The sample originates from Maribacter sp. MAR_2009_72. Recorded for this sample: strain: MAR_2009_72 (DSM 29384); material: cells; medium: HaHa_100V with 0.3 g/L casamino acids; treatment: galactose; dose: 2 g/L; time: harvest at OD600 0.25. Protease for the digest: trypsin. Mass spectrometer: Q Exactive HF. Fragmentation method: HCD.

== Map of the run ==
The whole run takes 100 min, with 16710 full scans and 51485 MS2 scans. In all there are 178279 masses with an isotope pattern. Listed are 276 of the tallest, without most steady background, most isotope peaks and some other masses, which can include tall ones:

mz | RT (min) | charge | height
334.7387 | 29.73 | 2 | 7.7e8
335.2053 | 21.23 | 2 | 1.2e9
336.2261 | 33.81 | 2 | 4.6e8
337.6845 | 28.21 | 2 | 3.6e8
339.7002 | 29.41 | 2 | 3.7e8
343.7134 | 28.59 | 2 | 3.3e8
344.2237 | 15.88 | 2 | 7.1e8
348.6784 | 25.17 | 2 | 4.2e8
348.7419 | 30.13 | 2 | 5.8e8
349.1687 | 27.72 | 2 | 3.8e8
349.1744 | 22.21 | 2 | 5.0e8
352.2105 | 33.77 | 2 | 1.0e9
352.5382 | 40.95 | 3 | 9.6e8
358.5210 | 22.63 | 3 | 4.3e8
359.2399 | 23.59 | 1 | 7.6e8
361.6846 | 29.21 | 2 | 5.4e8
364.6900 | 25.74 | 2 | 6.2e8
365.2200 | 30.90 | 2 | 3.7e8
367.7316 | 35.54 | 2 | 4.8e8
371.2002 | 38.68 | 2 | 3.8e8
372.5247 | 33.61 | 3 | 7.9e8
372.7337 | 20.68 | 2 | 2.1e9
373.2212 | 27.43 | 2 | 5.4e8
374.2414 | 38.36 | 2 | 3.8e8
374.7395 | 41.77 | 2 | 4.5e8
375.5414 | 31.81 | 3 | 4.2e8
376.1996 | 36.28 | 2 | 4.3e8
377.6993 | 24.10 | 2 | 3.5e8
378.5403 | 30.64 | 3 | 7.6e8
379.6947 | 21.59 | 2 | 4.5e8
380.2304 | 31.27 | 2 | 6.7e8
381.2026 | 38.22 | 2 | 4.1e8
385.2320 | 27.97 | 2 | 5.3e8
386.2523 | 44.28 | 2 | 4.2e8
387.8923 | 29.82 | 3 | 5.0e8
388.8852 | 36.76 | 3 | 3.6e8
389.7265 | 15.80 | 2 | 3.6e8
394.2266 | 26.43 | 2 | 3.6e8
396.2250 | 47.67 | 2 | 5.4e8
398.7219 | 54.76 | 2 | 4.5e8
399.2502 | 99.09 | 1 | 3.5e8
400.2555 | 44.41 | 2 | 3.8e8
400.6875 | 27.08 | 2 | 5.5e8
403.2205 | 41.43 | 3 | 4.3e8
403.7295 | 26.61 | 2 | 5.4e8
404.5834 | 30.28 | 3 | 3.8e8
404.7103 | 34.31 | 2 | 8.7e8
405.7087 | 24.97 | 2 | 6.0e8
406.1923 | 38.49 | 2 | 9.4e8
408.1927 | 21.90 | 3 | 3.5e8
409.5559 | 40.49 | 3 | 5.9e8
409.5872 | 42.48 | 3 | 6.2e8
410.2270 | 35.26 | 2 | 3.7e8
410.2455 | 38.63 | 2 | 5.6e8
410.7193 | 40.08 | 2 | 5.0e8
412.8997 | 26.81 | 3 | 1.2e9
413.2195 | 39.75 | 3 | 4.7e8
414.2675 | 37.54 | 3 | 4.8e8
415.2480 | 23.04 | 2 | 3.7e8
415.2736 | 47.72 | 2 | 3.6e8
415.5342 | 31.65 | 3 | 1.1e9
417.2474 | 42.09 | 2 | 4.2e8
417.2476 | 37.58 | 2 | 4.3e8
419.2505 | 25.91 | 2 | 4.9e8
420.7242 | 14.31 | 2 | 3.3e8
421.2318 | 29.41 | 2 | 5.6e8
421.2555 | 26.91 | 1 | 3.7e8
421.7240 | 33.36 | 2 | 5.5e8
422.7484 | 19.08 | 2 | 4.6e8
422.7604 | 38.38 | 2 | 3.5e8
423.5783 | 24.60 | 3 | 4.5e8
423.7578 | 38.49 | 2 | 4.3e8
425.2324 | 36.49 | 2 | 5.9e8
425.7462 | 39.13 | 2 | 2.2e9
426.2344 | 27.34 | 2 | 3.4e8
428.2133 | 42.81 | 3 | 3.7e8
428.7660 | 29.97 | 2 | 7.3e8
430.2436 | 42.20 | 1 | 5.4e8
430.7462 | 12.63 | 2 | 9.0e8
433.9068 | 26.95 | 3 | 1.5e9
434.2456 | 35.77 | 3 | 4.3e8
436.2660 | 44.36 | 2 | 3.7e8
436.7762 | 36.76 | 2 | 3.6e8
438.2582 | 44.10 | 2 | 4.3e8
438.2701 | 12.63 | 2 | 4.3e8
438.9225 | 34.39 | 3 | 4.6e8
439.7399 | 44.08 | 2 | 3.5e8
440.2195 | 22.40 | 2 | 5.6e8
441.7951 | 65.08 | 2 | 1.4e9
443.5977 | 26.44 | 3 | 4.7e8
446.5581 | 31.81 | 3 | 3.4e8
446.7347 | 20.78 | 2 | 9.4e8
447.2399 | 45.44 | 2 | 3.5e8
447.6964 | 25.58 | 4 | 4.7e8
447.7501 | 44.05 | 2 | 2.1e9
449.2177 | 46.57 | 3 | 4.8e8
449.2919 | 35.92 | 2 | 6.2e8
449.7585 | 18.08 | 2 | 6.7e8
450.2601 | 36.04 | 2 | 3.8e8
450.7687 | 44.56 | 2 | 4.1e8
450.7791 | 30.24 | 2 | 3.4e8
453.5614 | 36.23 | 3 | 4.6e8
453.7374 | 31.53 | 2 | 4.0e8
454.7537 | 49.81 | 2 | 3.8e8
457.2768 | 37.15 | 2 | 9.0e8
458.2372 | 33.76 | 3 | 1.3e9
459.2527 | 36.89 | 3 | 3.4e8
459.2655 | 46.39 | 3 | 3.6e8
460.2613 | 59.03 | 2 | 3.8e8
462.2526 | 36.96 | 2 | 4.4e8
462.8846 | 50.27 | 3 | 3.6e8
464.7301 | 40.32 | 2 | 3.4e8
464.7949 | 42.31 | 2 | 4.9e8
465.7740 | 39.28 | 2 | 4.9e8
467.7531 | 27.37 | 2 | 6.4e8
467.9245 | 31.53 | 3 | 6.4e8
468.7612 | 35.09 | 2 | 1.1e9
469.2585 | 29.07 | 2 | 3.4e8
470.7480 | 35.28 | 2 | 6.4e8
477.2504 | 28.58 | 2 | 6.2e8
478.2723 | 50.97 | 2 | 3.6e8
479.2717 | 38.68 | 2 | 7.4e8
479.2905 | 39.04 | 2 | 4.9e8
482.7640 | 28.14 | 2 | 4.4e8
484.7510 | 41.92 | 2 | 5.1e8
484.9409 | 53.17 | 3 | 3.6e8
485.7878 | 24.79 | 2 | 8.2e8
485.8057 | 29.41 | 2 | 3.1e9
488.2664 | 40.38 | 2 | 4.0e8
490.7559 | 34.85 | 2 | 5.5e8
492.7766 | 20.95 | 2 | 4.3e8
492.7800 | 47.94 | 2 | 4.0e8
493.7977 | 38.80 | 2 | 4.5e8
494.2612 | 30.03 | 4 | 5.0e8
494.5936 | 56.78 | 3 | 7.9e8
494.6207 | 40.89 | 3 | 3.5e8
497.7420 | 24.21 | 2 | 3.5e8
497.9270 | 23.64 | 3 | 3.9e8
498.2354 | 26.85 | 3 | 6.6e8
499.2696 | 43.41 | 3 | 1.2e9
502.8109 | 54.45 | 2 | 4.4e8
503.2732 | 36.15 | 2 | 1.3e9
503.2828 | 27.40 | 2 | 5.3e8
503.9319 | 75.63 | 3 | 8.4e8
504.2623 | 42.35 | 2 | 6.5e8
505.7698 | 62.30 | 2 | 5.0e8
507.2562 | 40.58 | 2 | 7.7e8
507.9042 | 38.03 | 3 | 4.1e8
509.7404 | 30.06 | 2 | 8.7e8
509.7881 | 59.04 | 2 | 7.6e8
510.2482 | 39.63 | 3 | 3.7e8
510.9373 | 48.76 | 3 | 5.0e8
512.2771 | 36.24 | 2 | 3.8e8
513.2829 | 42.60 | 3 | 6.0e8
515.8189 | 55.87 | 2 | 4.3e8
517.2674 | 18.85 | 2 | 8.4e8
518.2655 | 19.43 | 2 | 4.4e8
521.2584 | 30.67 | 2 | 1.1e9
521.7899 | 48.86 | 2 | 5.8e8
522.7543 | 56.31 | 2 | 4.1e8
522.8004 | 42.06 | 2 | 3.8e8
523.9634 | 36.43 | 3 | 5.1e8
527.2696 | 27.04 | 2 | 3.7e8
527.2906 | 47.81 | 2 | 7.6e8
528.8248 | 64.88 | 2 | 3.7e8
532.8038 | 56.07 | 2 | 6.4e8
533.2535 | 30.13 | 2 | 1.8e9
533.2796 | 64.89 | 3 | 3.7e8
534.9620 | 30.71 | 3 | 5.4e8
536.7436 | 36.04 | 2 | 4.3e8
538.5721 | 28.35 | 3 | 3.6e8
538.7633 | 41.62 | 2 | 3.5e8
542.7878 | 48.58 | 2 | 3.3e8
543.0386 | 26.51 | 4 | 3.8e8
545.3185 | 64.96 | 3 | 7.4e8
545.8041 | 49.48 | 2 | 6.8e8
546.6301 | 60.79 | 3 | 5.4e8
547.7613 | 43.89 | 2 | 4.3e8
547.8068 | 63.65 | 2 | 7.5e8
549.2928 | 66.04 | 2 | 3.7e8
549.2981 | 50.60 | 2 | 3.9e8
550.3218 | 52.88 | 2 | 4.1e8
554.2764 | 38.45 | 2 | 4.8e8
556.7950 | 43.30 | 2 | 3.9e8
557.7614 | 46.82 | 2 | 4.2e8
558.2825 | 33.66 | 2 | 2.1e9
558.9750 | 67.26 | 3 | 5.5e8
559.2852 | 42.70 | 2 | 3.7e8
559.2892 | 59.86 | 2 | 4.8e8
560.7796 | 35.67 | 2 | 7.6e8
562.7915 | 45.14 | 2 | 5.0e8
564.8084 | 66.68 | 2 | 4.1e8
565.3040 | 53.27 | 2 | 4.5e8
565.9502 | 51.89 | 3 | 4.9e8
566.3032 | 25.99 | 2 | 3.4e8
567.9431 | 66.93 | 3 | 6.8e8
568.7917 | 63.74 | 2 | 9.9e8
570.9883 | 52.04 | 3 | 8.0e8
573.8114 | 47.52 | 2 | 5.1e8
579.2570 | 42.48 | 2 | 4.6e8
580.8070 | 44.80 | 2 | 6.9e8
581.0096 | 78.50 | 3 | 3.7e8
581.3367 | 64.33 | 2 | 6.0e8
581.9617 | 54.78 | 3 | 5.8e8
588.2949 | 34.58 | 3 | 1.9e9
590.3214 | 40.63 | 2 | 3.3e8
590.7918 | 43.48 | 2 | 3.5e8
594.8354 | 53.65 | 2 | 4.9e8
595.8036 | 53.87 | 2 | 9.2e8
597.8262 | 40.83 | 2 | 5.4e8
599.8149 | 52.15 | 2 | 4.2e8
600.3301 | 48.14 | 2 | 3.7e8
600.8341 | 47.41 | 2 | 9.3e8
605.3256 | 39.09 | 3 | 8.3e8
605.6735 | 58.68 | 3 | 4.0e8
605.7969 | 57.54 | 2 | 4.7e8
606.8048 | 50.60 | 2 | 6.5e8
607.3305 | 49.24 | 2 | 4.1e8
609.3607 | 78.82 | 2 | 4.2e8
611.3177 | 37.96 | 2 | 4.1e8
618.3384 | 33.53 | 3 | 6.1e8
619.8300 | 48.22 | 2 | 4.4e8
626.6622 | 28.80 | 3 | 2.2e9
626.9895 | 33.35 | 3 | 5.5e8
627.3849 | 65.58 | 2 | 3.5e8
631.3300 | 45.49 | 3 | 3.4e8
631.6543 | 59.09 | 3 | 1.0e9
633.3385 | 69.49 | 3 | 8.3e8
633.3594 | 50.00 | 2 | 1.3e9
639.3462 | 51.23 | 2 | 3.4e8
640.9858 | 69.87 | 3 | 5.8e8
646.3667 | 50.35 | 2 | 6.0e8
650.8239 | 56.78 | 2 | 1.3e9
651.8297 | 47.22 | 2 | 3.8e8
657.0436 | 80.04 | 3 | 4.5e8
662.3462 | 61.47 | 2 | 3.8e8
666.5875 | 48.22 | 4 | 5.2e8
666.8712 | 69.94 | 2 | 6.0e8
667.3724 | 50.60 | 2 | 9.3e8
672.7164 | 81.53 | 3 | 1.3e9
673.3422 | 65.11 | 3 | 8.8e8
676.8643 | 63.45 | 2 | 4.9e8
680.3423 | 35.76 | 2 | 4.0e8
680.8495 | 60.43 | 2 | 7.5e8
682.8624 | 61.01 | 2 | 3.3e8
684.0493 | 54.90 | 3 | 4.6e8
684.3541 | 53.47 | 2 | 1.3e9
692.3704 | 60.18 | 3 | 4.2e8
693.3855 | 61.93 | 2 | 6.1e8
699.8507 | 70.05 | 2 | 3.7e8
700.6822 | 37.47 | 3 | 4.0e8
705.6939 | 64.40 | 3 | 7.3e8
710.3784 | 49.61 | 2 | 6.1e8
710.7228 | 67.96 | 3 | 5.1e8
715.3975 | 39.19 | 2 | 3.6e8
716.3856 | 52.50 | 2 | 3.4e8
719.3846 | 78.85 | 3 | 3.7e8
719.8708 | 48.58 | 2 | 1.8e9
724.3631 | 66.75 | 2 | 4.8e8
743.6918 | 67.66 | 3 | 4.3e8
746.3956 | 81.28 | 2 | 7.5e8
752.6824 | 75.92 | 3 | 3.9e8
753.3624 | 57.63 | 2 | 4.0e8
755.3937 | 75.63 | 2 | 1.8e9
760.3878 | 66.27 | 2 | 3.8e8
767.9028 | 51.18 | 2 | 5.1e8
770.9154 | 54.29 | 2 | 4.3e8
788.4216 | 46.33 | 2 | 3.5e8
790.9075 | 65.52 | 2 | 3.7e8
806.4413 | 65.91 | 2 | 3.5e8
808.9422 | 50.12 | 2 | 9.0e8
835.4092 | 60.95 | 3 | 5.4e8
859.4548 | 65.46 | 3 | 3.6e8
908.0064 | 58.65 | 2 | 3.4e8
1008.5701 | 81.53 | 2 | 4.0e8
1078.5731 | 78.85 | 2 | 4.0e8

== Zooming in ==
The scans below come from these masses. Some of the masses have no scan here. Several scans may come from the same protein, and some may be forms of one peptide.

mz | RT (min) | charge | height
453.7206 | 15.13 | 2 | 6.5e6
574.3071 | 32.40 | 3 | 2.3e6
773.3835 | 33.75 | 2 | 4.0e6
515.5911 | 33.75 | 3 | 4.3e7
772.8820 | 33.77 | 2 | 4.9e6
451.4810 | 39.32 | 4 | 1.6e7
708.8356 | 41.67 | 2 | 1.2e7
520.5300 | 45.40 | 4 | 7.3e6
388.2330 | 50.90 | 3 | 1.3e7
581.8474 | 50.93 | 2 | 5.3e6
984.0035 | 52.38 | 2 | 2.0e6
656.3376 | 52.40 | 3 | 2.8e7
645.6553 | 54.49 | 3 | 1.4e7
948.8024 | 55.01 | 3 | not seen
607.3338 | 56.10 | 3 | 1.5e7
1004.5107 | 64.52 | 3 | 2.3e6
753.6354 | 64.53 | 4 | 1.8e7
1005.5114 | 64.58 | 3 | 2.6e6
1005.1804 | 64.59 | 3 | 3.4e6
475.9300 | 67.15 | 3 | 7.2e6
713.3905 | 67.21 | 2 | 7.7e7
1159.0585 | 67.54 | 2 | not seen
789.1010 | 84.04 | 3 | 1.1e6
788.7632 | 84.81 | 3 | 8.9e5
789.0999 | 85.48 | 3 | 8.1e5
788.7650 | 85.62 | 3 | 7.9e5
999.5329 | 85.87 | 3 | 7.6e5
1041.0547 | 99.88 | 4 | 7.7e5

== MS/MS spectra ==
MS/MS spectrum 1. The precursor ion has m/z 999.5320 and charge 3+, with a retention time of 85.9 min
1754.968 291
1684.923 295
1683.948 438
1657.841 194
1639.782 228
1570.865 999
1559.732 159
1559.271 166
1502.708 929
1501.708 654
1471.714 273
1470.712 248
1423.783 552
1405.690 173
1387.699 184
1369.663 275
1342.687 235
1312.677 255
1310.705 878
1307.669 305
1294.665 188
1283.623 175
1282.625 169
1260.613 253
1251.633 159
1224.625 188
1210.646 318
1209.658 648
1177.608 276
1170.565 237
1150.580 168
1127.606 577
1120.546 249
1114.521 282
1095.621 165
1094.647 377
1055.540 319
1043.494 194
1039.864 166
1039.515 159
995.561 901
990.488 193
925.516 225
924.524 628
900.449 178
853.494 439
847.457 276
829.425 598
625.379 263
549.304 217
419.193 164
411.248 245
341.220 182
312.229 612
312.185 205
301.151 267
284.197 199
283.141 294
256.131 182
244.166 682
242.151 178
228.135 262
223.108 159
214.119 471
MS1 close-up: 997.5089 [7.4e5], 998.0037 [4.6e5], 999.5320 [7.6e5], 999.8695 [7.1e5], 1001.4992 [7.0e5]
Possible sequences:
- VVIAGGGDSALDWAIFLTDVAAEVTLVHR at M+1, 99%
Marked peaks: {"internal IAG": 242.151, "internal VIA": 284.197, "b3": 312.229, "internal VIAG": 341.220, "y3": 411.248, "y5": 625.379, "y7": 853.494, "y8": 924.524, "y9": 995.561, "b12": 1055.540, "y10": 1094.647, "y11": 1209.658, "b14-18": 1294.665, "y12": 1310.705, "y26(2+)": 1342.687, "y13": 1423.783, "y14": 1570.865, "y15": 1683.948, "y16": 1754.968}

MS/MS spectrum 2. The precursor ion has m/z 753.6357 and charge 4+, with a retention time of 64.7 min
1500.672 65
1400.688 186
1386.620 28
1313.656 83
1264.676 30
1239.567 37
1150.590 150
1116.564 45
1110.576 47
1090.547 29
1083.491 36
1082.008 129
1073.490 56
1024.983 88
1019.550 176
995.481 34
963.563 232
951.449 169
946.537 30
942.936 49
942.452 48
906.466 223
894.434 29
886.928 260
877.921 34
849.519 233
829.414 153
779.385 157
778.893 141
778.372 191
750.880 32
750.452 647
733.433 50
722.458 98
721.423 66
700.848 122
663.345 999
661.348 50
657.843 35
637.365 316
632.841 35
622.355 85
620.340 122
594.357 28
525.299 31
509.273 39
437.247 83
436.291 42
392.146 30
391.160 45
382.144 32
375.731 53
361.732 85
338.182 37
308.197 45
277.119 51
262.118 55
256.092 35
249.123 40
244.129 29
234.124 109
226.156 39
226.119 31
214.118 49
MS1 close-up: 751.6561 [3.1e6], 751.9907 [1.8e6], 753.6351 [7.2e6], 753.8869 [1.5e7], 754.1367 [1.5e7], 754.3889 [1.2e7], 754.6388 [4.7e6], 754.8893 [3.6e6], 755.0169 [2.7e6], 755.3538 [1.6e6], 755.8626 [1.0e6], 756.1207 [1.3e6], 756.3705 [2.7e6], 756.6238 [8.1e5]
Possible sequences:
- KPPISNIVNFEDTGVSYMIKDPEVYR, 99%
Marked peaks: {"internal VN": 214.118, "b2": 226.156, "internal NF-28": 234.124, "internal KD": 244.129, "internal FE-28": 249.123, "internal NF": 262.118, "internal FE": 277.119, "internal PPI": 308.197, "y2": 338.182, "b7(2+)": 375.731, "internal SYM": 382.144, "internal NFE": 391.160, "internal FED": 392.146, "b4": 436.291, "y3": 437.247, "internal PPISN": 509.273, "internal PISNI": 525.299, "b11(2+)": 620.340, "internal PPISNI": 622.355, "b6": 637.365, "y5": 663.345, "y11(2+)": 700.848, "a7": 722.458, "b7": 750.452, "y6": 778.372, "y13(2+)": 778.893, "y14(2+)": 829.414, "b8": 849.519, "y15-18(2+)": 877.921, "y15(2+)": 886.928, "y7": 906.466, "y16-18(2+)": 942.452, "y16-17(2+)": 942.936, "b9-17": 946.537, "y16(2+)": 951.449, "b9": 963.563, "y8": 1019.550, "y17(2+)": 1024.983, "y18-17(2+)": 1073.490, "y18(2+)": 1082.008, "y9": 1150.590, "y10": 1313.656, "y11": 1400.688}

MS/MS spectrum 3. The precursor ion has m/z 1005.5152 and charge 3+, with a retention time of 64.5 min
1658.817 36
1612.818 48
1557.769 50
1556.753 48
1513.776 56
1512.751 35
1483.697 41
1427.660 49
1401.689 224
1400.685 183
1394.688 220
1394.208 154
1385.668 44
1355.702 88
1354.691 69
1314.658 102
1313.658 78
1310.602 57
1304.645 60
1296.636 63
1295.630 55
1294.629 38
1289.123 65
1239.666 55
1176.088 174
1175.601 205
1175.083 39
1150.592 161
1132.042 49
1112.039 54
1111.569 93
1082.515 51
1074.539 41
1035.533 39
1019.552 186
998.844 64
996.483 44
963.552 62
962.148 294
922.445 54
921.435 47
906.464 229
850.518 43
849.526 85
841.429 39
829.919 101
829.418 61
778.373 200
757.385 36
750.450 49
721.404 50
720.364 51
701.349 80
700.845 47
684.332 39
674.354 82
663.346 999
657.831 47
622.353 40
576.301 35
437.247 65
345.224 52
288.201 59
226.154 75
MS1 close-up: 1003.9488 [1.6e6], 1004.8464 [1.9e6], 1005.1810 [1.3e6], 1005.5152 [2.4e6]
Possible sequences:
- KPPISNIVNFEDTGVSYMIKDPEVYR at M+3, 98%
Marked peaks: {"b2": 226.154, "y3": 437.247, "internal PPISNI": 622.353, "y5": 663.346, "y11(2+)": 700.845, "y11(2+) iso1": 701.349, "b7": 750.450, "y6": 778.373, "y14(2+)": 829.418, "y14(2+) iso1": 829.919, "b16-17(2+)": 841.429, "b8": 849.526, "y7": 906.464, "b9": 963.552, "precursor-17(3+)": 998.844, "y8": 1019.552, "y9": 1150.592, "b21(2+)": 1175.083, "b11": 1239.666, "y10-18": 1295.630, "y10-17": 1296.636, "y10": 1313.658, "y10 iso1": 1314.658, "b12": 1354.691, "b12 iso1": 1355.702, "y11": 1400.685, "y11 iso1": 1401.689, "b14": 1512.751, "y13": 1556.753, "y13 iso1": 1557.769}

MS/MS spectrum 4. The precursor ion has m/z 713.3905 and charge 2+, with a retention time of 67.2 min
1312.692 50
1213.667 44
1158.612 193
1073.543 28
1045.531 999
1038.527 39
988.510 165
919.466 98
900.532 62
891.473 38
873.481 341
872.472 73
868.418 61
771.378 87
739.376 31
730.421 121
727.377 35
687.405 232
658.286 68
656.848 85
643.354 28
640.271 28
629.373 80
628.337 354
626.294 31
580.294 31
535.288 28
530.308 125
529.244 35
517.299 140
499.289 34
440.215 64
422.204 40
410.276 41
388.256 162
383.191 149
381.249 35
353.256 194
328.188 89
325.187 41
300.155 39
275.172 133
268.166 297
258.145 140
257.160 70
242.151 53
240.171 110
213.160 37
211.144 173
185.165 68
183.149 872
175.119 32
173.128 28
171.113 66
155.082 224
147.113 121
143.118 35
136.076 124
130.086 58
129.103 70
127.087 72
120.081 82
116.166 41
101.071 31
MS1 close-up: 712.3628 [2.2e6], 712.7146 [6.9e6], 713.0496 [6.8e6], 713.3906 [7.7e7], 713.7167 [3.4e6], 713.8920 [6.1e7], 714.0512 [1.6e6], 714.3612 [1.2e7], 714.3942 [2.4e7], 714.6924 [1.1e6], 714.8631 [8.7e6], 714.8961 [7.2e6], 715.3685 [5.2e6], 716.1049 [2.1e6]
Possible sequences:
- LGPIGDWGLEIQK, 99%
Marked peaks: {"imm. Q": 101.071, "internal GP-28": 127.087, "y1-18": 129.103, "y1-17": 130.086, "a2": 143.118, "y1": 147.113, "internal GP": 155.082, "b2": 171.113, "internal PI-28": 183.149, "internal PI": 211.144, "a3": 240.171, "internal IQ": 242.151, "y2-18": 257.160, "y2-17": 258.145, "b3": 268.166, "y2": 275.172, "internal GLE": 300.155, "internal GPIG": 325.187, "a4": 353.256, "b4": 381.249, "internal PIGD": 383.191, "y3": 388.256, "y4-18": 499.289, "y4": 517.299, "b6-18": 535.288, "internal PIGDWG": 626.294, "y11(2+)": 628.337, "y12(2+)": 656.848, "y6": 687.405, "b7": 739.376, "y7": 873.481, "b9-18": 891.473, "y8": 988.510, "b10": 1038.527, "y9": 1045.531, "y10": 1158.612, "y12": 1312.692}
Looks chimeric with: FEFRPLEPGYGLTVGNALR [z=3] - y1 175.119, y5 530.308, y6 629.373, y7 730.421, y9 900.532, b7 919.466, b9 1073.543

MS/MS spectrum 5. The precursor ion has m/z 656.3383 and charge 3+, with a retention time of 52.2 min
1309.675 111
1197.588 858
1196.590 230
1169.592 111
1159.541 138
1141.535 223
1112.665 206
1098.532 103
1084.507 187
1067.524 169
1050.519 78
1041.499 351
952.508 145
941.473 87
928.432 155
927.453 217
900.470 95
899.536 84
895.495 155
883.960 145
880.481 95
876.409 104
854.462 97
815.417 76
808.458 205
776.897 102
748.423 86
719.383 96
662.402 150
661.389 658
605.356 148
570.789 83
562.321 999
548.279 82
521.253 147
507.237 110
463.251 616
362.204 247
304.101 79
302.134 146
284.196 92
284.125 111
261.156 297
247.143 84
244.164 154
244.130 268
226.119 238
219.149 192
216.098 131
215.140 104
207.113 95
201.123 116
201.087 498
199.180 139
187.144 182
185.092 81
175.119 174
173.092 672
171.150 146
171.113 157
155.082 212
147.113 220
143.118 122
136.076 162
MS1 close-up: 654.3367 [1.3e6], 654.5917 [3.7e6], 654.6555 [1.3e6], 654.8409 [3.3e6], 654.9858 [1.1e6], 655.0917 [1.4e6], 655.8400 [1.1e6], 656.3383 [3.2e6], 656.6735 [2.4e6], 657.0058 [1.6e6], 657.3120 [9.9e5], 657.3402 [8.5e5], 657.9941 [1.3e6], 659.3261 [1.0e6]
Possible sequences:
- AETLDKLEDGSFVVTTNK, 99%
Marked peaks: {"y1": 147.113, "a2": 173.092, "internal TL-28": 187.144, "b2": 201.087, "internal VT": 201.123, "internal TL": 215.140, "internal TN": 216.098, "internal FV-28": 219.149, "y2-17": 244.130, "internal FV": 247.143, "y2": 261.156, "b3-18": 284.125, "b3": 302.134, "y3": 362.204, "y4": 463.251, "y5": 562.321, "y6": 661.389, "y13(2+)": 719.383, "y14(2+)": 776.897, "y7": 808.458, "y16(2+)": 883.960, "y8": 895.495, "b8": 900.470, "y9": 952.508, "y10-17": 1050.519, "y10": 1067.524, "b11-18": 1141.535, "b11": 1159.541, "y11": 1196.590, "y12": 1309.675}

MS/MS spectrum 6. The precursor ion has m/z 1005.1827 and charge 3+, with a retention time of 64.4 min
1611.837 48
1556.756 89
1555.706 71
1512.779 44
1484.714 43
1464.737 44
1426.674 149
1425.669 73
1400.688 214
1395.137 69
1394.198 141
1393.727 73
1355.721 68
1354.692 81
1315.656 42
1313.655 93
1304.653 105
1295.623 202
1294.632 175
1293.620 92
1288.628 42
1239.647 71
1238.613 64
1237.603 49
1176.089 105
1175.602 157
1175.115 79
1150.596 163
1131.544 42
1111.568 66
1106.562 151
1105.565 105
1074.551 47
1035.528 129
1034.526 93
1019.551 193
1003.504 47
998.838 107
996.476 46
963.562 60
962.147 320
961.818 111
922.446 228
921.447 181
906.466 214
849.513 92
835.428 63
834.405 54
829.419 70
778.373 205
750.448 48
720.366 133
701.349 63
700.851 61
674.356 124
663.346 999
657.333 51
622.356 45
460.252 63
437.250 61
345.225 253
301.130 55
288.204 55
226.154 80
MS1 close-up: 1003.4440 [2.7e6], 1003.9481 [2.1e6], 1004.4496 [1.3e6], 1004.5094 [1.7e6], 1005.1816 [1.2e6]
Possible sequences:
- KPPISNIVNFEDTGVSYMIKDPEVYR at M+2, 99%
Marked peaks: {"b2": 226.154, "y3": 437.250, "internal PPISNI": 622.356, "y10(2+)": 657.333, "y5": 663.346, "y11(2+)": 700.851, "y11(2+) iso1": 701.349, "b7": 750.448, "y6": 778.373, "y14(2+)": 829.419, "b8": 849.513, "y7": 906.466, "y25(3+)": 961.818, "y25(3+) iso1": 962.147, "b9": 963.562, "precursor-17(3+)": 998.838, "y8": 1019.551, "y19(2+)": 1131.544, "y9": 1150.596, "y22(2+)": 1288.628, "y10-18": 1295.623, "y10": 1313.655, "b12": 1354.692, "y11": 1400.688, "b14": 1512.779, "y13": 1556.756, "b15": 1611.837}

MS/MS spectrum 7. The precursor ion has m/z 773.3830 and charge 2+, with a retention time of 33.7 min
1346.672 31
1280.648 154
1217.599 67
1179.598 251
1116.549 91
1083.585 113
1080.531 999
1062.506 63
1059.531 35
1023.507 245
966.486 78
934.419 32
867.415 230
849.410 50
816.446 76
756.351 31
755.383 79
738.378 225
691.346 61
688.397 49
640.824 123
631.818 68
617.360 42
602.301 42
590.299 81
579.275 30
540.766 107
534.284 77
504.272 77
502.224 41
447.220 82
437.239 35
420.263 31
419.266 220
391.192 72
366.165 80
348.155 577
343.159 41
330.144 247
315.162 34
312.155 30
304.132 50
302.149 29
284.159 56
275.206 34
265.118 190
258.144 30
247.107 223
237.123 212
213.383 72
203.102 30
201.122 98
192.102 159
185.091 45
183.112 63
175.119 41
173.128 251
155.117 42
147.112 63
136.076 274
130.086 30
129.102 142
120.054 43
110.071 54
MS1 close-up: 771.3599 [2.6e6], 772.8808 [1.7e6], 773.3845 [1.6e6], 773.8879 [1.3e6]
Possible sequences:
- YTTVGGVEGFDGSKK at M+1, 99%
Marked peaks: {"y1-18": 129.102, "y1-17": 130.086, "imm. Y": 136.076, "y1": 147.112, "internal TV-28": 173.128, "internal TV-18": 183.112, "internal TT-18": 185.091, "internal TV": 201.122, "internal TT": 203.102, "a2": 237.123, "b2-18": 247.107, "internal TVG": 258.144, "b2": 265.118, "y2": 275.206, "internal GGVE": 343.159, "b3-18": 348.155, "b3": 366.165, "y4": 419.266, "b4-18": 447.220, "y5": 534.284, "y11(2+)": 540.766, "b6": 579.275, "y12(2+)": 590.299, "y13-18(2+)": 631.818, "y13(2+)": 640.824, "y14(2+)": 691.346, "y7": 738.378, "y8-18": 849.410, "y8": 867.415, "y9": 966.486, "y10": 1023.507, "y11-18": 1062.506, "y11": 1080.531, "y12": 1179.598, "y13": 1280.648}

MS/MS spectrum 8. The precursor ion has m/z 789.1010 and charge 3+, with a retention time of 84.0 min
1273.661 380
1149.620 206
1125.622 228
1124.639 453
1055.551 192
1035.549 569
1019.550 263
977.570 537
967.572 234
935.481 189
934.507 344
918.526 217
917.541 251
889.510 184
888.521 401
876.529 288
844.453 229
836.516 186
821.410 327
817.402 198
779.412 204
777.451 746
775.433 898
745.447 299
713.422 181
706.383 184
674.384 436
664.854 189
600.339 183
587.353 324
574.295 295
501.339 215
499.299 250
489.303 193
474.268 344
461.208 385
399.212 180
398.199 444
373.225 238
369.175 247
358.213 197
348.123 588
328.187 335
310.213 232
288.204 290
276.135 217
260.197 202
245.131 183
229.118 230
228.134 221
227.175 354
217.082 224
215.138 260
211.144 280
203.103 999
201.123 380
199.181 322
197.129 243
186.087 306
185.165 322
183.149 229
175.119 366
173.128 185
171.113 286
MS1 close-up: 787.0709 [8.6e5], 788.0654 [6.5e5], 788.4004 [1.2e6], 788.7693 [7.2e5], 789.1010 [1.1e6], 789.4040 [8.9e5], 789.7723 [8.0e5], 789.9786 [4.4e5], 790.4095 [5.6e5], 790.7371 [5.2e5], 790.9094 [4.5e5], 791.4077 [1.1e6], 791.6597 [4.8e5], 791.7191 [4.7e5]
Possible sequences:
- TDMLIIGAGPTGLFTVFEAGLLK at M+1, 99%
Marked peaks: {"internal GAG": 186.087, "b2": 217.082, "y2": 260.197, "b3": 348.123, "b4": 461.208, "y5": 501.339, "b5": 574.295, "y15(2+)": 775.433, "y7": 777.451, "y8": 876.529, "y9": 977.570, "y10": 1124.639}

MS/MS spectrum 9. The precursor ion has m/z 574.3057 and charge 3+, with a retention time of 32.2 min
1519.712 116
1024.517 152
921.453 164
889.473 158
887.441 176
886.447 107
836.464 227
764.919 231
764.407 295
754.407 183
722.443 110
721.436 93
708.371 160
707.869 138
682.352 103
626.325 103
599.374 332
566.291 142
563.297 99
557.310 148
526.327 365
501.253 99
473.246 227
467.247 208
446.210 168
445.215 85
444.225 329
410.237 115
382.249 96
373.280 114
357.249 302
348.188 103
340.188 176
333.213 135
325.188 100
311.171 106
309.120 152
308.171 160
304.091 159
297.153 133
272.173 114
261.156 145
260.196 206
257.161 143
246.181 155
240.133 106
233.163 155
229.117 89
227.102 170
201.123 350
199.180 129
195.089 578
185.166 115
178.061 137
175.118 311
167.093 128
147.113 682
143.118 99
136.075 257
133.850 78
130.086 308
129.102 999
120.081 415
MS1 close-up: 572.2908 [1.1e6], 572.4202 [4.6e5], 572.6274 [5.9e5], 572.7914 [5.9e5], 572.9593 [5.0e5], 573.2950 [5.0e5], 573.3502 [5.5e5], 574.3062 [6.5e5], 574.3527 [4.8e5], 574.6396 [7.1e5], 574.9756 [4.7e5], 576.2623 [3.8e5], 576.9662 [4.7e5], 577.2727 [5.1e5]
Possible sequences:
- ATGKPEIGMDGAVHPLK, 98%
Marked peaks: {"y1-18": 129.102, "y1-17": 130.086, "y1": 147.113, "y2": 260.196, "internal AVH": 308.171, "b7-18(2+)": 340.188, "y3": 357.249, "b6-18": 566.291, "y13(2+)": 682.352, "y7": 721.436, "b8": 754.407, "y8": 836.464, "y10": 1024.517}

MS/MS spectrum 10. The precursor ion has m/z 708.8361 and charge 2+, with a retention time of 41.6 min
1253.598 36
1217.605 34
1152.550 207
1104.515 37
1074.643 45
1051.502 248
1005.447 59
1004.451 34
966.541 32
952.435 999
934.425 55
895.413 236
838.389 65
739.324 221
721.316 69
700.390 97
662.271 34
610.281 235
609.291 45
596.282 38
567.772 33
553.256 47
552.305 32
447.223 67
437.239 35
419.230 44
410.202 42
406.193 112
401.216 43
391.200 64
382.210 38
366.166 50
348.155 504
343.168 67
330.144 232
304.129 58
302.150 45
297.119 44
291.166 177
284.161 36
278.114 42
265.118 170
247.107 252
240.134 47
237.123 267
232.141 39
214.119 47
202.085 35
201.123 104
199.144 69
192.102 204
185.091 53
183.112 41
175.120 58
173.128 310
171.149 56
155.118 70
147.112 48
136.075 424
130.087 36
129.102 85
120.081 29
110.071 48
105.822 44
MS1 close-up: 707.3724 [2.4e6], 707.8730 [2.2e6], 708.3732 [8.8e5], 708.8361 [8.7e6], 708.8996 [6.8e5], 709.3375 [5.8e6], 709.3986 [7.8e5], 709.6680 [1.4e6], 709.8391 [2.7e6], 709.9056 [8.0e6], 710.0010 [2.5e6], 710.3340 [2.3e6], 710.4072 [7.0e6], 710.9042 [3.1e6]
Possible sequences:
- YTTVGGVEGFDGSK, 99%
Marked peaks: {"imm. F": 120.081, "y1-18": 129.102, "y1-17": 130.087, "imm. Y": 136.075, "y1": 147.112, "internal TV-28": 173.128, "internal TV-18": 183.112, "internal TV": 201.123, "internal VGG": 214.119, "a2": 237.123, "b2-18": 247.107, "b2": 265.118, "y3": 291.166, "b3-18": 348.155, "b3": 366.166, "y4": 406.193, "b4-18": 447.223, "y5": 553.256, "y12-18(2+)": 567.772, "y6": 610.281, "y7-18": 721.316, "y7": 739.324, "y8": 838.389, "y9": 895.413, "y10-18": 934.425, "y10": 952.435, "y11": 1051.502, "y12": 1152.550, "y13": 1253.598}

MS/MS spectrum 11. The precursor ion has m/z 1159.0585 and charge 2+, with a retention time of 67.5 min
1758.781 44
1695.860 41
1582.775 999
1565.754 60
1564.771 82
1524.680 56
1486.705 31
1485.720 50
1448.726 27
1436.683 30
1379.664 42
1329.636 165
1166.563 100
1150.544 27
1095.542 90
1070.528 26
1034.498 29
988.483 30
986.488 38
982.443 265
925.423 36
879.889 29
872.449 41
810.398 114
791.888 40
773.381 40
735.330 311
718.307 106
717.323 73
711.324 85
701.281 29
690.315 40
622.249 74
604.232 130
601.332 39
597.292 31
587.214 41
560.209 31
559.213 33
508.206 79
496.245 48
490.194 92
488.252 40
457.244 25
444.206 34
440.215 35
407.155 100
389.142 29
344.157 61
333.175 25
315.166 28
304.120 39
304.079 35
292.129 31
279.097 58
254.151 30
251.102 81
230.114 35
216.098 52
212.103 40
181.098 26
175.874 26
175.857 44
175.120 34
Possible sequences:
- DYQTNIPGVYAIGDVNTYEGK, 99%
Marked peaks: {"internal QT-18": 212.103, "internal TN": 216.098, "internal QT": 230.114, "a2": 251.102, "internal PGV": 254.151, "b2": 279.097, "internal YQ": 292.129, "y3-18": 315.166, "y3": 333.175, "internal QTN": 344.157, "b3-18": 389.142, "b3": 407.155, "internal PGVYA": 488.252, "b4-18": 490.194, "y4": 496.245, "b4": 508.206, "y5": 597.292, "internal PGVYAI": 601.332, "b5-18": 604.232, "b5": 622.249, "y6": 711.324, "b6-18": 717.323, "b6-17": 718.307, "b6": 735.330, "y15(2+)": 791.888, "y7": 810.398, "y8": 925.423, "y9": 982.443, "b9": 988.483, "y10": 1095.542, "precursor-17(2+)": 1150.544, "y11": 1166.563, "y12": 1329.636, "y14": 1485.720, "y15-18": 1564.771, "y15-17": 1565.754, "y15": 1582.775, "y16": 1695.860}

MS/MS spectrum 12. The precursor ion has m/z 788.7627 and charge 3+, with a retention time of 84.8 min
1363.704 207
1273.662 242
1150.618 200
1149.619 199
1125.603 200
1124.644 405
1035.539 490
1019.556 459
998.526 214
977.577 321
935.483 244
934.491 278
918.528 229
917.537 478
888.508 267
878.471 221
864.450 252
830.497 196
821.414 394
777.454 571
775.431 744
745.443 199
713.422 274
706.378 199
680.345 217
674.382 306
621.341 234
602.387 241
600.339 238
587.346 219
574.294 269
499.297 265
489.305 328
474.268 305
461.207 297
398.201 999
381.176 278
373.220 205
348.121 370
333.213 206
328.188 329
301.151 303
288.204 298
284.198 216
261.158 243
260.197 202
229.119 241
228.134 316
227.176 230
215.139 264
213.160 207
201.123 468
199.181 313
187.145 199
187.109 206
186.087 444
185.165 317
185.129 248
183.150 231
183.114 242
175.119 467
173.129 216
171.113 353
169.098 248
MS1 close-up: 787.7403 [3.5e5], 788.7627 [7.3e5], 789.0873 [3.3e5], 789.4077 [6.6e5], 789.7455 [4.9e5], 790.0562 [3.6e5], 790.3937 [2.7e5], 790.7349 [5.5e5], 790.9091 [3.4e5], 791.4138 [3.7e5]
Possible sequences:
- TDMLIIGAGPTGLFTVFEAGLLK, 85%
Marked peaks: {"y3(2+)": 187.145, "y2": 260.197, "b3": 348.121, "b4": 461.207, "b5": 574.294, "y15(2+)": 775.431, "y7": 777.454, "y9": 977.577, "y10": 1124.644}

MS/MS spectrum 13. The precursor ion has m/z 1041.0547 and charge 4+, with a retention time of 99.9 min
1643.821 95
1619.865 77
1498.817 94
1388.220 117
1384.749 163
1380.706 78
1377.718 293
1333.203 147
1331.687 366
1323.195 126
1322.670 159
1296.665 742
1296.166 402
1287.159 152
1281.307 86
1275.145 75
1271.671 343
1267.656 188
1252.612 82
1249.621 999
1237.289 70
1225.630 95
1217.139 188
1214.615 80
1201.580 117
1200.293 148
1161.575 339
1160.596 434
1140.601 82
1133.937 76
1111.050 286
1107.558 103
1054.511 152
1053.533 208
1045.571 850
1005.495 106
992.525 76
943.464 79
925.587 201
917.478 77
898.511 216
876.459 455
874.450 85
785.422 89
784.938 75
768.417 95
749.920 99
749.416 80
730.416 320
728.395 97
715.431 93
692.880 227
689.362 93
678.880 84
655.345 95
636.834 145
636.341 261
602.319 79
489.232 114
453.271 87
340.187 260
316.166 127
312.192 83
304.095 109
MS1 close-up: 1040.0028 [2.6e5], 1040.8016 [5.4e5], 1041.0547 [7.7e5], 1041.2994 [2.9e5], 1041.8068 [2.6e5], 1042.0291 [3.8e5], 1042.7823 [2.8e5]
Possible sequences:
- KPIYDIPAFPEILAGTLVDNLMEQIKPFEPGFTLGER at M+2, 90%
Marked peaks: {"internal PAF": 316.166, "internal PEI": 340.187, "internal PEIL": 453.271, "internal PIYD": 489.232, "internal PIYDI": 602.319, "b11(2+)": 636.341, "internal PAFPEI": 655.345, "y12(2+)": 689.362, "b12(2+)": 692.880, "b6": 730.416, "b13(2+)": 749.416, "b13(2+) iso1": 749.920, "b14(2+)": 784.938, "y15(2+)": 874.450, "y8": 876.459, "b8": 898.511, "y9": 1005.495, "b9": 1045.571, "y18(2+)": 1053.533, "y19(2+)": 1111.050, "y20(2+)": 1160.596, "y21(2+)": 1217.139, "y11": 1249.621, "y22(2+)": 1267.656, "b11": 1271.671, "y23-18(2+)": 1287.159, "y23(2+)": 1296.166, "y23(2+) iso1": 1296.665, "y24-18(2+)": 1322.670, "y24(2+)": 1331.687, "y12": 1377.718, "b12": 1384.749, "y25(2+)": 1388.220}

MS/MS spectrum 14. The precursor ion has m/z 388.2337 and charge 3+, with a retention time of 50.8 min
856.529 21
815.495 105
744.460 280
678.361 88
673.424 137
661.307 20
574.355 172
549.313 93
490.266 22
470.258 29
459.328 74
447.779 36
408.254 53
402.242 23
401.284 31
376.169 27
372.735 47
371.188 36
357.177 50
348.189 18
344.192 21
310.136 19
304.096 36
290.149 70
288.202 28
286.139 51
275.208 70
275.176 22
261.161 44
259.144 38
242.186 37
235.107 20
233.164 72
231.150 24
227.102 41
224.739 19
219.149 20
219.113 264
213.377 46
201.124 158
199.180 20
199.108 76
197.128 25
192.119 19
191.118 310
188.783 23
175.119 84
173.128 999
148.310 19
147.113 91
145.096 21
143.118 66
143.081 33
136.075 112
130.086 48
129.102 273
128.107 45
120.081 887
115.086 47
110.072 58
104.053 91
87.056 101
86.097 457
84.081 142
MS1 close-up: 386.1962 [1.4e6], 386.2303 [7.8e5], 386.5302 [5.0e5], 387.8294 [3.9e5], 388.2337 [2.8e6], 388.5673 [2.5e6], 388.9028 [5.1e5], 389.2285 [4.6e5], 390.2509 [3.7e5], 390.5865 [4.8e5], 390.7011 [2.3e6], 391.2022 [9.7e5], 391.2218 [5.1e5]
Possible sequences:
- SLFAAVDALKK, 99%
Marked peaks: {"imm. K-17": 84.081, "imm. L/I": 86.097, "internal AA-28": 115.086, "imm. F": 120.081, "y1-18": 129.102, "y1-17": 130.086, "internal AA": 143.081, "y1": 147.113, "a2": 173.128, "internal FA-28": 191.118, "b2": 201.124, "internal FA": 219.113, "internal LF-28": 233.164, "internal LK": 242.186, "internal LF": 261.161, "y2": 275.208, "internal AVD": 286.139, "internal FAA": 290.149, "b3": 348.189, "internal AAVD": 357.177, "y7(2+)": 372.735, "y8(2+)": 408.254, "y4": 459.328, "b5": 490.266, "y5": 574.355, "y6": 673.424, "y7": 744.460, "y8": 815.495}

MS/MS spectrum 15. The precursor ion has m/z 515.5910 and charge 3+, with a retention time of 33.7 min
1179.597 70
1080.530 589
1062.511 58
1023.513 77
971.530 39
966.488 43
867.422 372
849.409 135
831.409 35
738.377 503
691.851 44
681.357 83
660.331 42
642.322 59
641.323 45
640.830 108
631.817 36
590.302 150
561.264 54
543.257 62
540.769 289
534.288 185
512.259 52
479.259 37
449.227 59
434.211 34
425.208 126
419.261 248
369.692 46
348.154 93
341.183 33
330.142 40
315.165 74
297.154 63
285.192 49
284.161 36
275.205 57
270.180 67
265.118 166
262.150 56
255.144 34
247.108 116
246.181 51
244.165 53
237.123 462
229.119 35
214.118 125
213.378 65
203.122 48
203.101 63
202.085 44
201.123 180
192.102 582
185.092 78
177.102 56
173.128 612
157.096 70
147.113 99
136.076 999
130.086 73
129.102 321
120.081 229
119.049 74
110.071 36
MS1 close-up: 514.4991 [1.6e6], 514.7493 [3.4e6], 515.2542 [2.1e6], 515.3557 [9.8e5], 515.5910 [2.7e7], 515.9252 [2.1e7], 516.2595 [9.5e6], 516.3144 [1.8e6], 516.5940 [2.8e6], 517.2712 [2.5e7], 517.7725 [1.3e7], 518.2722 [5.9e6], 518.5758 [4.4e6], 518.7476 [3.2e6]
Relative to scan 10, the neutral mass is about 128.09 Da heavier. The peaks in common include scan 10's b2 and y1. Shifted by that mass: that scan's y3 to 419.261 (y4 here), y4 to 534.288 (y5 here), y5 to 681.357 (y6 here), y6 to 738.377 (y7 here), y7 to 867.422 (y8 here).
Possible sequences:
- YTTVGGVEGFDGSKK, 99%
Marked peaks: {"imm. F": 120.081, "y1-18": 129.102, "y1-17": 130.086, "imm. Y": 136.076, "y1": 147.113, "internal VG": 157.096, "internal TV-28": 173.128, "internal TT-18": 185.092, "internal TV": 201.123, "internal TT": 203.101, "internal VGG": 214.118, "internal VE": 229.119, "a2": 237.123, "b2-18": 247.108, "b2": 265.118, "y2": 275.205, "internal TVGG": 315.165, "y6(2+)": 341.183, "b3-18": 348.154, "y7(2+)": 369.692, "y4": 419.261, "y8-18(2+)": 425.208, "y8(2+)": 434.211, "y10(2+)": 512.259, "y5": 534.288, "y11(2+)": 540.769, "b6-18": 561.264, "y12(2+)": 590.302, "y13-18(2+)": 631.817, "y13(2+)": 640.830, "b7-18": 660.331, "y6": 681.357, "y7": 738.377, "y8-18": 849.409, "y8": 867.422, "y9": 966.488, "y10": 1023.513, "y11-18": 1062.511, "y11": 1080.530, "y12": 1179.597}

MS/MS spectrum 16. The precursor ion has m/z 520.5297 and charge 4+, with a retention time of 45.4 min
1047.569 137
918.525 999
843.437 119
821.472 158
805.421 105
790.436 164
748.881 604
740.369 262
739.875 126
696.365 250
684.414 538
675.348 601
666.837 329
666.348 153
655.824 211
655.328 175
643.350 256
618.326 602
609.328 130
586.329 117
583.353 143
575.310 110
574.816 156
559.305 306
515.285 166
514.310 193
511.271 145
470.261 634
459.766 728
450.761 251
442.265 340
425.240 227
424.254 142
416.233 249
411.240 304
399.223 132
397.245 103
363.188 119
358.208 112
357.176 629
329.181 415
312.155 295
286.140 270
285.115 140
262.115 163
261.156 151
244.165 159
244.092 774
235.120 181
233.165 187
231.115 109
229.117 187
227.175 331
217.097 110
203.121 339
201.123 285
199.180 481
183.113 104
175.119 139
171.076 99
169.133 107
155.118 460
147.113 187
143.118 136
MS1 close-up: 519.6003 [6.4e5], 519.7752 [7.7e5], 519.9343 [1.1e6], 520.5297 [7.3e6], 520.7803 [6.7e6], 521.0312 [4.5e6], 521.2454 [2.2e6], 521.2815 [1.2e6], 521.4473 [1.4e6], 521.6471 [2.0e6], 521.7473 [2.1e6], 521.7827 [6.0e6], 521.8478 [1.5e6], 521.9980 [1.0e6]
Possible sequences:
- AGDLLIFNSTEPHGIRPNK, 99%
Marked peaks: {"y1": 147.113, "internal LL-28": 199.180, "internal DL-28": 201.123, "internal LL": 227.175, "internal DL": 229.117, "internal PH": 235.120, "b3": 244.092, "y2": 261.156, "internal GDL": 286.140, "a4": 329.181, "b4": 357.176, "y3": 358.208, "internal GDLL": 399.223, "y7(2+)": 411.240, "a5": 442.265, "y8(2+)": 459.766, "b5": 470.261, "y4": 514.310, "y9-18(2+)": 515.285, "y10(2+)": 574.816, "y11-18(2+)": 609.328, "y11(2+)": 618.326, "y12-18(2+)": 666.348, "y12-17(2+)": 666.837, "y12(2+)": 675.348, "y6": 684.414, "y13-18(2+)": 739.875, "y13-17(2+)": 740.369, "y13(2+)": 748.881, "y14(2+)": 805.421, "y7": 821.472, "y8": 918.525, "y9": 1047.569}

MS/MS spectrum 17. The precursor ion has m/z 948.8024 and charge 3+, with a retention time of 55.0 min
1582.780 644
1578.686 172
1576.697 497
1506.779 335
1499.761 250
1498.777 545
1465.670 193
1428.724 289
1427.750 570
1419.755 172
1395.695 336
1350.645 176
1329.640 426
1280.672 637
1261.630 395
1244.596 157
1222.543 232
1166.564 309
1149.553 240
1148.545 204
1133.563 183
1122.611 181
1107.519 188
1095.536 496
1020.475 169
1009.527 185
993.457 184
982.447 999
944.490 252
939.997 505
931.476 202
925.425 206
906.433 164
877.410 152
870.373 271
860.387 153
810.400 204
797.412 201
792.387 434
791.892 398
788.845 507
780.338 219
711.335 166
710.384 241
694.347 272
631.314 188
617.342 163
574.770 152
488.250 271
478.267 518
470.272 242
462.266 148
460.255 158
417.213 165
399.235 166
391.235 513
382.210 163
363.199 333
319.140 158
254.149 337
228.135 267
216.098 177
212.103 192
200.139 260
Possible sequences:
- VNNAKDYQTNIPGVYAIGDVNTYEGK at M+1, 90%
Marked peaks: {"internal PGV": 254.149, "internal NIPG": 382.210, "internal PGVY": 417.213, "internal PGVYA": 488.250, "b10(2+)": 574.770, "b11(2+)": 631.314, "y6": 711.335, "y15(2+)": 791.892, "y7-18": 792.387, "y7": 810.400, "y8": 925.425, "b17(2+)": 931.476, "y9": 982.447, "y10": 1095.536, "b10": 1148.545, "y11-17": 1149.553, "y11": 1166.564, "b11-17": 1244.596, "b11": 1261.630, "y12": 1329.640, "y13": 1428.724, "y15": 1582.780}

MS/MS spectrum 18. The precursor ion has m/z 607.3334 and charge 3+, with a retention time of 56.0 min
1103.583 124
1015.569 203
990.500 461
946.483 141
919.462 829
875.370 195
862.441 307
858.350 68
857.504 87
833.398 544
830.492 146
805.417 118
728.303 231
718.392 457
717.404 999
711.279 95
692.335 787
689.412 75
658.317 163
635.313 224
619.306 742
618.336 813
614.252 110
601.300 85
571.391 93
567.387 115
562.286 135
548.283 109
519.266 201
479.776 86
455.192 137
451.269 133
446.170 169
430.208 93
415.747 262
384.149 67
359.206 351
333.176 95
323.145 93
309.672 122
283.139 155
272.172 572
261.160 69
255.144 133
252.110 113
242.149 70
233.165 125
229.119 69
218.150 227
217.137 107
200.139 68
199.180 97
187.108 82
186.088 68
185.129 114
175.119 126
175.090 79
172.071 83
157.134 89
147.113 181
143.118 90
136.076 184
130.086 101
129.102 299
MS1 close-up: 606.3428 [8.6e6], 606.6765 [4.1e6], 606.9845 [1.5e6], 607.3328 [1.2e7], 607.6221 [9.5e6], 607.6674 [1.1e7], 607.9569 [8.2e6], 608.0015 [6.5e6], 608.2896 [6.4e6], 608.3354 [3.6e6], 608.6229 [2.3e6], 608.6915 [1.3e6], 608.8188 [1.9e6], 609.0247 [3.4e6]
Possible sequences:
- HNAPVVVIAGGLGSFEPR, 99%
Marked peaks: {"internal IA-28": 157.134, "y1": 175.119, "internal IA": 185.129, "internal NA": 186.088, "internal IAG": 242.149, "b2": 252.110, "y2-17": 255.144, "y2": 272.172, "internal NAP": 283.139, "b6(2+)": 309.672, "b3": 323.145, "b7(2+)": 359.206, "b8(2+)": 415.747, "b9(2+)": 451.269, "b10(2+)": 479.776, "b5": 519.266, "y4": 548.283, "b6": 618.336, "y5": 635.313, "a7": 689.412, "y6": 692.335, "b7": 717.404, "y7": 805.417, "b8": 830.492, "y8": 862.441, "y9": 919.462, "y10": 990.500, "b11": 1015.569, "y11": 1103.583}

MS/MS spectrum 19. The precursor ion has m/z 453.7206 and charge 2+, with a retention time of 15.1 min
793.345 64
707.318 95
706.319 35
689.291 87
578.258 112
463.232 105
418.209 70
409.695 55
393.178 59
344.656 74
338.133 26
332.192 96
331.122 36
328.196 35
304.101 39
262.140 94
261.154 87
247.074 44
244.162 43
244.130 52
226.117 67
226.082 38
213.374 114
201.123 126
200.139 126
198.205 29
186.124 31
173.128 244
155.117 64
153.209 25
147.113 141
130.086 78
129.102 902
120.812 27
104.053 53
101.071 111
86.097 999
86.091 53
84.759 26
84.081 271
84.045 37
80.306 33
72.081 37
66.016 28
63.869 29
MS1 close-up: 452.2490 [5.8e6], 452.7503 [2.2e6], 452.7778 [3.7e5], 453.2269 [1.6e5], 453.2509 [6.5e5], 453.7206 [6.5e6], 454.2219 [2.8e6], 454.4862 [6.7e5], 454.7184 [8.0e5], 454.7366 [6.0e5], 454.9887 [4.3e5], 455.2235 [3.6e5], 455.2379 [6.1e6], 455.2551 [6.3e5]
Possible sequences:
- LSQDMANK, 99%
Marked peaks: {"imm. Q-17": 84.045, "imm. K-17": 84.081, "imm. L/I": 86.097, "imm. Q": 101.071, "imm. M": 104.053, "y1-18": 129.102, "y1-17": 130.086, "y1": 147.113, "a2": 173.128, "b2": 201.123, "y2-17": 244.130, "internal DM": 247.074, "y2": 261.154, "internal SQD": 331.122, "y3": 332.192, "y6-18(2+)": 344.656, "y4": 463.232, "y5": 578.258, "y6-17": 689.291, "y6": 706.319, "y7": 793.345}

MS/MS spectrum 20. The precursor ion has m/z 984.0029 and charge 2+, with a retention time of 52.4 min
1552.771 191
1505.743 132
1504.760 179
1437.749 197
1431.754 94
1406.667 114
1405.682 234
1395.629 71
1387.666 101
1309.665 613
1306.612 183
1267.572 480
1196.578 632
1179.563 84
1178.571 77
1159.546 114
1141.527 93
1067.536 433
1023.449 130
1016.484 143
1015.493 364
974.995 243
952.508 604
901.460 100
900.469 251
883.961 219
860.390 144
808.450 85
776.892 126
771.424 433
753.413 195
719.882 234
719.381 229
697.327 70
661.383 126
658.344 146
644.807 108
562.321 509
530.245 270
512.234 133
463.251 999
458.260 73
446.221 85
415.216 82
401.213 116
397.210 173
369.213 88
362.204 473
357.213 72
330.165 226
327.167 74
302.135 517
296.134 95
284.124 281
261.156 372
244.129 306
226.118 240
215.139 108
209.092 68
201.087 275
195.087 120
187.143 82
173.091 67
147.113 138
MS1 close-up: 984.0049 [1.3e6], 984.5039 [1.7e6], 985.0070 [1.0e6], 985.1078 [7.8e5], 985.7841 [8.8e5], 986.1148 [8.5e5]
Same neutral mass as scan 5, in a different charge state and at about the same time. Recurring here: that scan's y7, y9, y10, y11, y12, y13(2+), y14(2+) and y16(2+).
Possible sequences:
- AETLDKLEDGSFVVTTNK, 99%
Marked peaks: {"y1": 147.113, "a2": 173.091, "internal TL-28": 187.143, "b2": 201.087, "internal TL": 215.139, "y2-17": 244.129, "y2": 261.156, "b3-18": 284.124, "b3": 302.135, "internal TLD": 330.165, "internal LDK": 357.213, "y3": 362.204, "b4-18": 397.210, "b4": 415.216, "y4-17": 446.221, "internal TLDK": 458.260, "y4": 463.251, "b5-18": 512.234, "b5": 530.245, "y5": 562.321, "b12-18(2+)": 644.807, "b6": 658.344, "y6": 661.383, "y13(2+)": 719.381, "y13(2+) iso1": 719.882, "b7-18": 753.413, "b7": 771.424, "y14(2+)": 776.892, "y7": 808.450, "y16(2+)": 883.961, "b8": 900.469, "y9": 952.508, "precursor-18(2+)": 974.995, "b9": 1015.493, "y10": 1067.536, "b11-18": 1141.527, "b11": 1159.546, "y11-18": 1178.571, "y11-17": 1179.563, "y11": 1196.578, "b12": 1306.612, "y12": 1309.665, "b13-18": 1387.666, "b13": 1405.682, "y13": 1437.749, "b14": 1504.760, "y14": 1552.771}

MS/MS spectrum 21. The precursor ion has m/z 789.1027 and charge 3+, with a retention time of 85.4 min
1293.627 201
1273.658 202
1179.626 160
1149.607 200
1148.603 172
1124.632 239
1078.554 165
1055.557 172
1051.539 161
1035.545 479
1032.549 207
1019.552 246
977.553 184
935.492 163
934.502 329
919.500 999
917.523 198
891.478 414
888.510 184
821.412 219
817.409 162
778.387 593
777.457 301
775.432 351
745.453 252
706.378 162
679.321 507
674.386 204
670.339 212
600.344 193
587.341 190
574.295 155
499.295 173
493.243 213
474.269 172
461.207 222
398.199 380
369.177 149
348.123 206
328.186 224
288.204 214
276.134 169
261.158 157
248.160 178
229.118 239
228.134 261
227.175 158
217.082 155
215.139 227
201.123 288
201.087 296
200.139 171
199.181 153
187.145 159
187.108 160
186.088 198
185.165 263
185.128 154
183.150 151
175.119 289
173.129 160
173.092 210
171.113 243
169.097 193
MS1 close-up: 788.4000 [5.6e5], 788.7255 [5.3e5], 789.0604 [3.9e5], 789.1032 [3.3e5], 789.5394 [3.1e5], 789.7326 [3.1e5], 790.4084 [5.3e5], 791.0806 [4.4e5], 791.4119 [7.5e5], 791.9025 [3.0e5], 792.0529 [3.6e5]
Possible sequences:
- TDMLIIGAGPTGLFTVFEAGLLK at M+1, 75%
Marked peaks: {"y3(2+)": 187.145, "b2": 217.082, "b3": 348.123, "b4": 461.207, "b5": 574.295, "y15(2+)": 775.432, "y7": 777.457, "y9": 977.553, "y10": 1124.632}

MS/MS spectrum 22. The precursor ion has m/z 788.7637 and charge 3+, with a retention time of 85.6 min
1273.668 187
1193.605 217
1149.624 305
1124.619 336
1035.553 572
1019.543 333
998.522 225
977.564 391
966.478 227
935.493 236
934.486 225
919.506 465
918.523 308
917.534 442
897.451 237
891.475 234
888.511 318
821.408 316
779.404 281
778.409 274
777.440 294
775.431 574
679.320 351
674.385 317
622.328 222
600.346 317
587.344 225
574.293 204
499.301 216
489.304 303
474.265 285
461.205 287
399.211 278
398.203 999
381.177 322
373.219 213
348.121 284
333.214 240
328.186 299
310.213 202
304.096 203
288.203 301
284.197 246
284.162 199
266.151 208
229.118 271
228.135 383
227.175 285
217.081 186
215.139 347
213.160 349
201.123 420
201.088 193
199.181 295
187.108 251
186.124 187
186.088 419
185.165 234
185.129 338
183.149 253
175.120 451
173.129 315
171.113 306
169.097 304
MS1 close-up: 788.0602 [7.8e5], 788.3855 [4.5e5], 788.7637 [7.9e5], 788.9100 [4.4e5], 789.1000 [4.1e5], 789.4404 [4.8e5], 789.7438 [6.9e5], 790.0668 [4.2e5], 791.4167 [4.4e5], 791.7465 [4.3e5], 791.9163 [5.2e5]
Same precursor as scan 12. The peaks in common include scan 12's b3, b4, b5, y7, y9 and y15(2+).
Possible sequences:
- TDMLIIGAGPTGLFTVFEAGLLK, 80%
Marked peaks: {"b2": 217.081, "b3": 348.121, "b4": 461.205, "b5": 574.293, "y15(2+)": 775.431, "y7": 777.440, "y9": 977.564}

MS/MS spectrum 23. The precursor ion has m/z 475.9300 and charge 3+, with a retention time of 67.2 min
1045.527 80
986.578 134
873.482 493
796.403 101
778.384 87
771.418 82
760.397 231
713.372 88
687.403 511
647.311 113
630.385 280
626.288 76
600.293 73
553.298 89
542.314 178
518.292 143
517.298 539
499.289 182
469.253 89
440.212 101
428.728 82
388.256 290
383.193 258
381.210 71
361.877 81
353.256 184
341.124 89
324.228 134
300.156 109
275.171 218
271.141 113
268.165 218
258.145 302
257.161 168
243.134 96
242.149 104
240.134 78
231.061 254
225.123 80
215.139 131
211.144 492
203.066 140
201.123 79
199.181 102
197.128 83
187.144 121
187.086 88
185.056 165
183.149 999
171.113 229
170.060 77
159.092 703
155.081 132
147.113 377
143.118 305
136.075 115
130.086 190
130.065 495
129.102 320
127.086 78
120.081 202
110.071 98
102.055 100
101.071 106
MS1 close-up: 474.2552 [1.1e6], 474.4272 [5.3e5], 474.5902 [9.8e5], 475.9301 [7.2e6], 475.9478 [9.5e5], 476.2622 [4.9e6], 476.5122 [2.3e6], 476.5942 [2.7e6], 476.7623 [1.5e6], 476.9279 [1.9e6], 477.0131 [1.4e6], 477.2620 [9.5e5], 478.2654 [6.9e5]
Same neutral mass as scan 4, at another charge and at about the same time. Shared peaks include scan 4's b3, y1, y2, y3, y4, y6, y7 and y9.
Possible sequences:
- LGPIGDWGLEIQK, 99%
Marked peaks: {"imm. Q": 101.071, "imm. E": 102.055, "internal GP-28": 127.086, "y1-18": 129.102, "y1-17": 130.086, "a2": 143.118, "y1": 147.113, "internal GP": 155.081, "imm. W": 159.092, "b2": 171.113, "internal PI-28": 183.149, "internal PI": 211.144, "internal LE-28": 215.139, "internal LE-18": 225.123, "internal IQ": 242.149, "internal LE": 243.134, "y2-18": 257.161, "y2-17": 258.145, "b3": 268.165, "y2": 275.171, "internal GLE": 300.156, "internal PIGD": 383.193, "y3": 388.256, "y7-17(2+)": 428.728, "y4-18": 499.289, "y4": 517.298, "b6": 553.298, "y5": 630.385, "y6": 687.403, "b8-18": 778.384, "b8": 796.403, "y7": 873.482, "y9": 1045.527}

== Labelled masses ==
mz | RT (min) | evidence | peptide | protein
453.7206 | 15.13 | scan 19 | LSQDMANK | -
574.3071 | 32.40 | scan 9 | ATGKPEIGMDGAVHPLK | -
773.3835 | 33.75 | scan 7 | YTTVGGVEGFDGSKK at M+1 | Ferredoxin--NADP reductase (A0A1H4JJD0)
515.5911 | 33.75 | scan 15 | YTTVGGVEGFDGSKK | Ferredoxin--NADP reductase (A0A1H4JJD0)
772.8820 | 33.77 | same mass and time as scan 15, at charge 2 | YTTVGGVEGFDGSKK | Ferredoxin--NADP reductase (A0A1H4JJD0)
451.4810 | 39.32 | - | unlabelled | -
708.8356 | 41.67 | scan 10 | YTTVGGVEGFDGSK | Ferredoxin--NADP reductase (A0A1H4JJD0)
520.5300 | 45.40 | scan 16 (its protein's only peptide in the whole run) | AGDLLIFNSTEPHGIRPNK | Ectoine hydroxylase-related dioxygenase, phytanoyl-CoA dioxygenase (PhyH) family (A0A1H4KHD5) (rests on one peptide)
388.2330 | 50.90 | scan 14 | SLFAAVDALKK | -
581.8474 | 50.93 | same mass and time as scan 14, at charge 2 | SLFAAVDALKK | -
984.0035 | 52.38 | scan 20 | AETLDKLEDGSFVVTTNK | Ferredoxin--NADP reductase (A0A1H4JJD0)
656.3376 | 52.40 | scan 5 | AETLDKLEDGSFVVTTNK | Ferredoxin--NADP reductase (A0A1H4JJD0)
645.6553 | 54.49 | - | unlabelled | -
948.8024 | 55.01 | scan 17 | VNNAKDYQTNIPGVYAIGDVNTYEGK at M+1 | Ferredoxin--NADP reductase (A0A1H4JJD0)
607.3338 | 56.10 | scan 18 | HNAPVVVIAGGLGSFEPR | Ferredoxin--NADP reductase (A0A1H4JJD0)
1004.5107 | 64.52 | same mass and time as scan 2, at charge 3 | KPPISNIVNFEDTGVSYMIKDPEVYR | Ferredoxin--NADP reductase (A0A1H4JJD0)
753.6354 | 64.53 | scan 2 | KPPISNIVNFEDTGVSYMIKDPEVYR | Ferredoxin--NADP reductase (A0A1H4JJD0)
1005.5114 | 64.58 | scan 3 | KPPISNIVNFEDTGVSYMIKDPEVYR at M+3 | Ferredoxin--NADP reductase (A0A1H4JJD0)
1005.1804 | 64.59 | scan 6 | KPPISNIVNFEDTGVSYMIKDPEVYR at M+2 | Ferredoxin--NADP reductase (A0A1H4JJD0)
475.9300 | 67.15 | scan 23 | LGPIGDWGLEIQK | Ferredoxin--NADP reductase (A0A1H4JJD0)
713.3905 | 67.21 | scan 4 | LGPIGDWGLEIQK | Ferredoxin--NADP reductase (A0A1H4JJD0)
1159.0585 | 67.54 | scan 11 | DYQTNIPGVYAIGDVNTYEGK | Ferredoxin--NADP reductase (A0A1H4JJD0)
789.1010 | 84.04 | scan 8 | TDMLIIGAGPTGLFTVFEAGLLK at M+1 | Ferredoxin--NADP reductase (A0A1H4JJD0)
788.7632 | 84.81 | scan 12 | TDMLIIGAGPTGLFTVFEAGLLK | Ferredoxin--NADP reductase (A0A1H4JJD0)
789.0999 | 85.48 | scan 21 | TDMLIIGAGPTGLFTVFEAGLLK at M+1 (uncertain) | Ferredoxin--NADP reductase (A0A1H4JJD0), if the peptide is right
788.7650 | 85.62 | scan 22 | TDMLIIGAGPTGLFTVFEAGLLK (uncertain) | Ferredoxin--NADP reductase (A0A1H4JJD0), if the peptide is right
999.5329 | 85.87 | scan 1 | VVIAGGGDSALDWAIFLTDVAAEVTLVHR at M+1 | Ferredoxin--NADP reductase (A0A1H4JJD0)
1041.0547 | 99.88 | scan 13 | KPIYDIPAFPEILAGTLVDNLMEQIKPFEPGFTLGER at M+2 | Ferredoxin--NADP reductase (A0A1H4JJD0)

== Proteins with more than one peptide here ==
- Scans 1, 2, 3, 4, 5, 6, 7, 8, 10, 11, 12, 13, 15, 17, 18, 20 and 23: 11 peptides of Ferredoxin--NADP reductase (SAMN05192540_0396, A0A1H4JJD0, Maribacter dokdonensis). These scans cover residues 4-26, 49-103, 107-150, 154-182, 254-266, 271-296 and 328-342 of its 353 residues. Scans 21 and 22 may belong here too.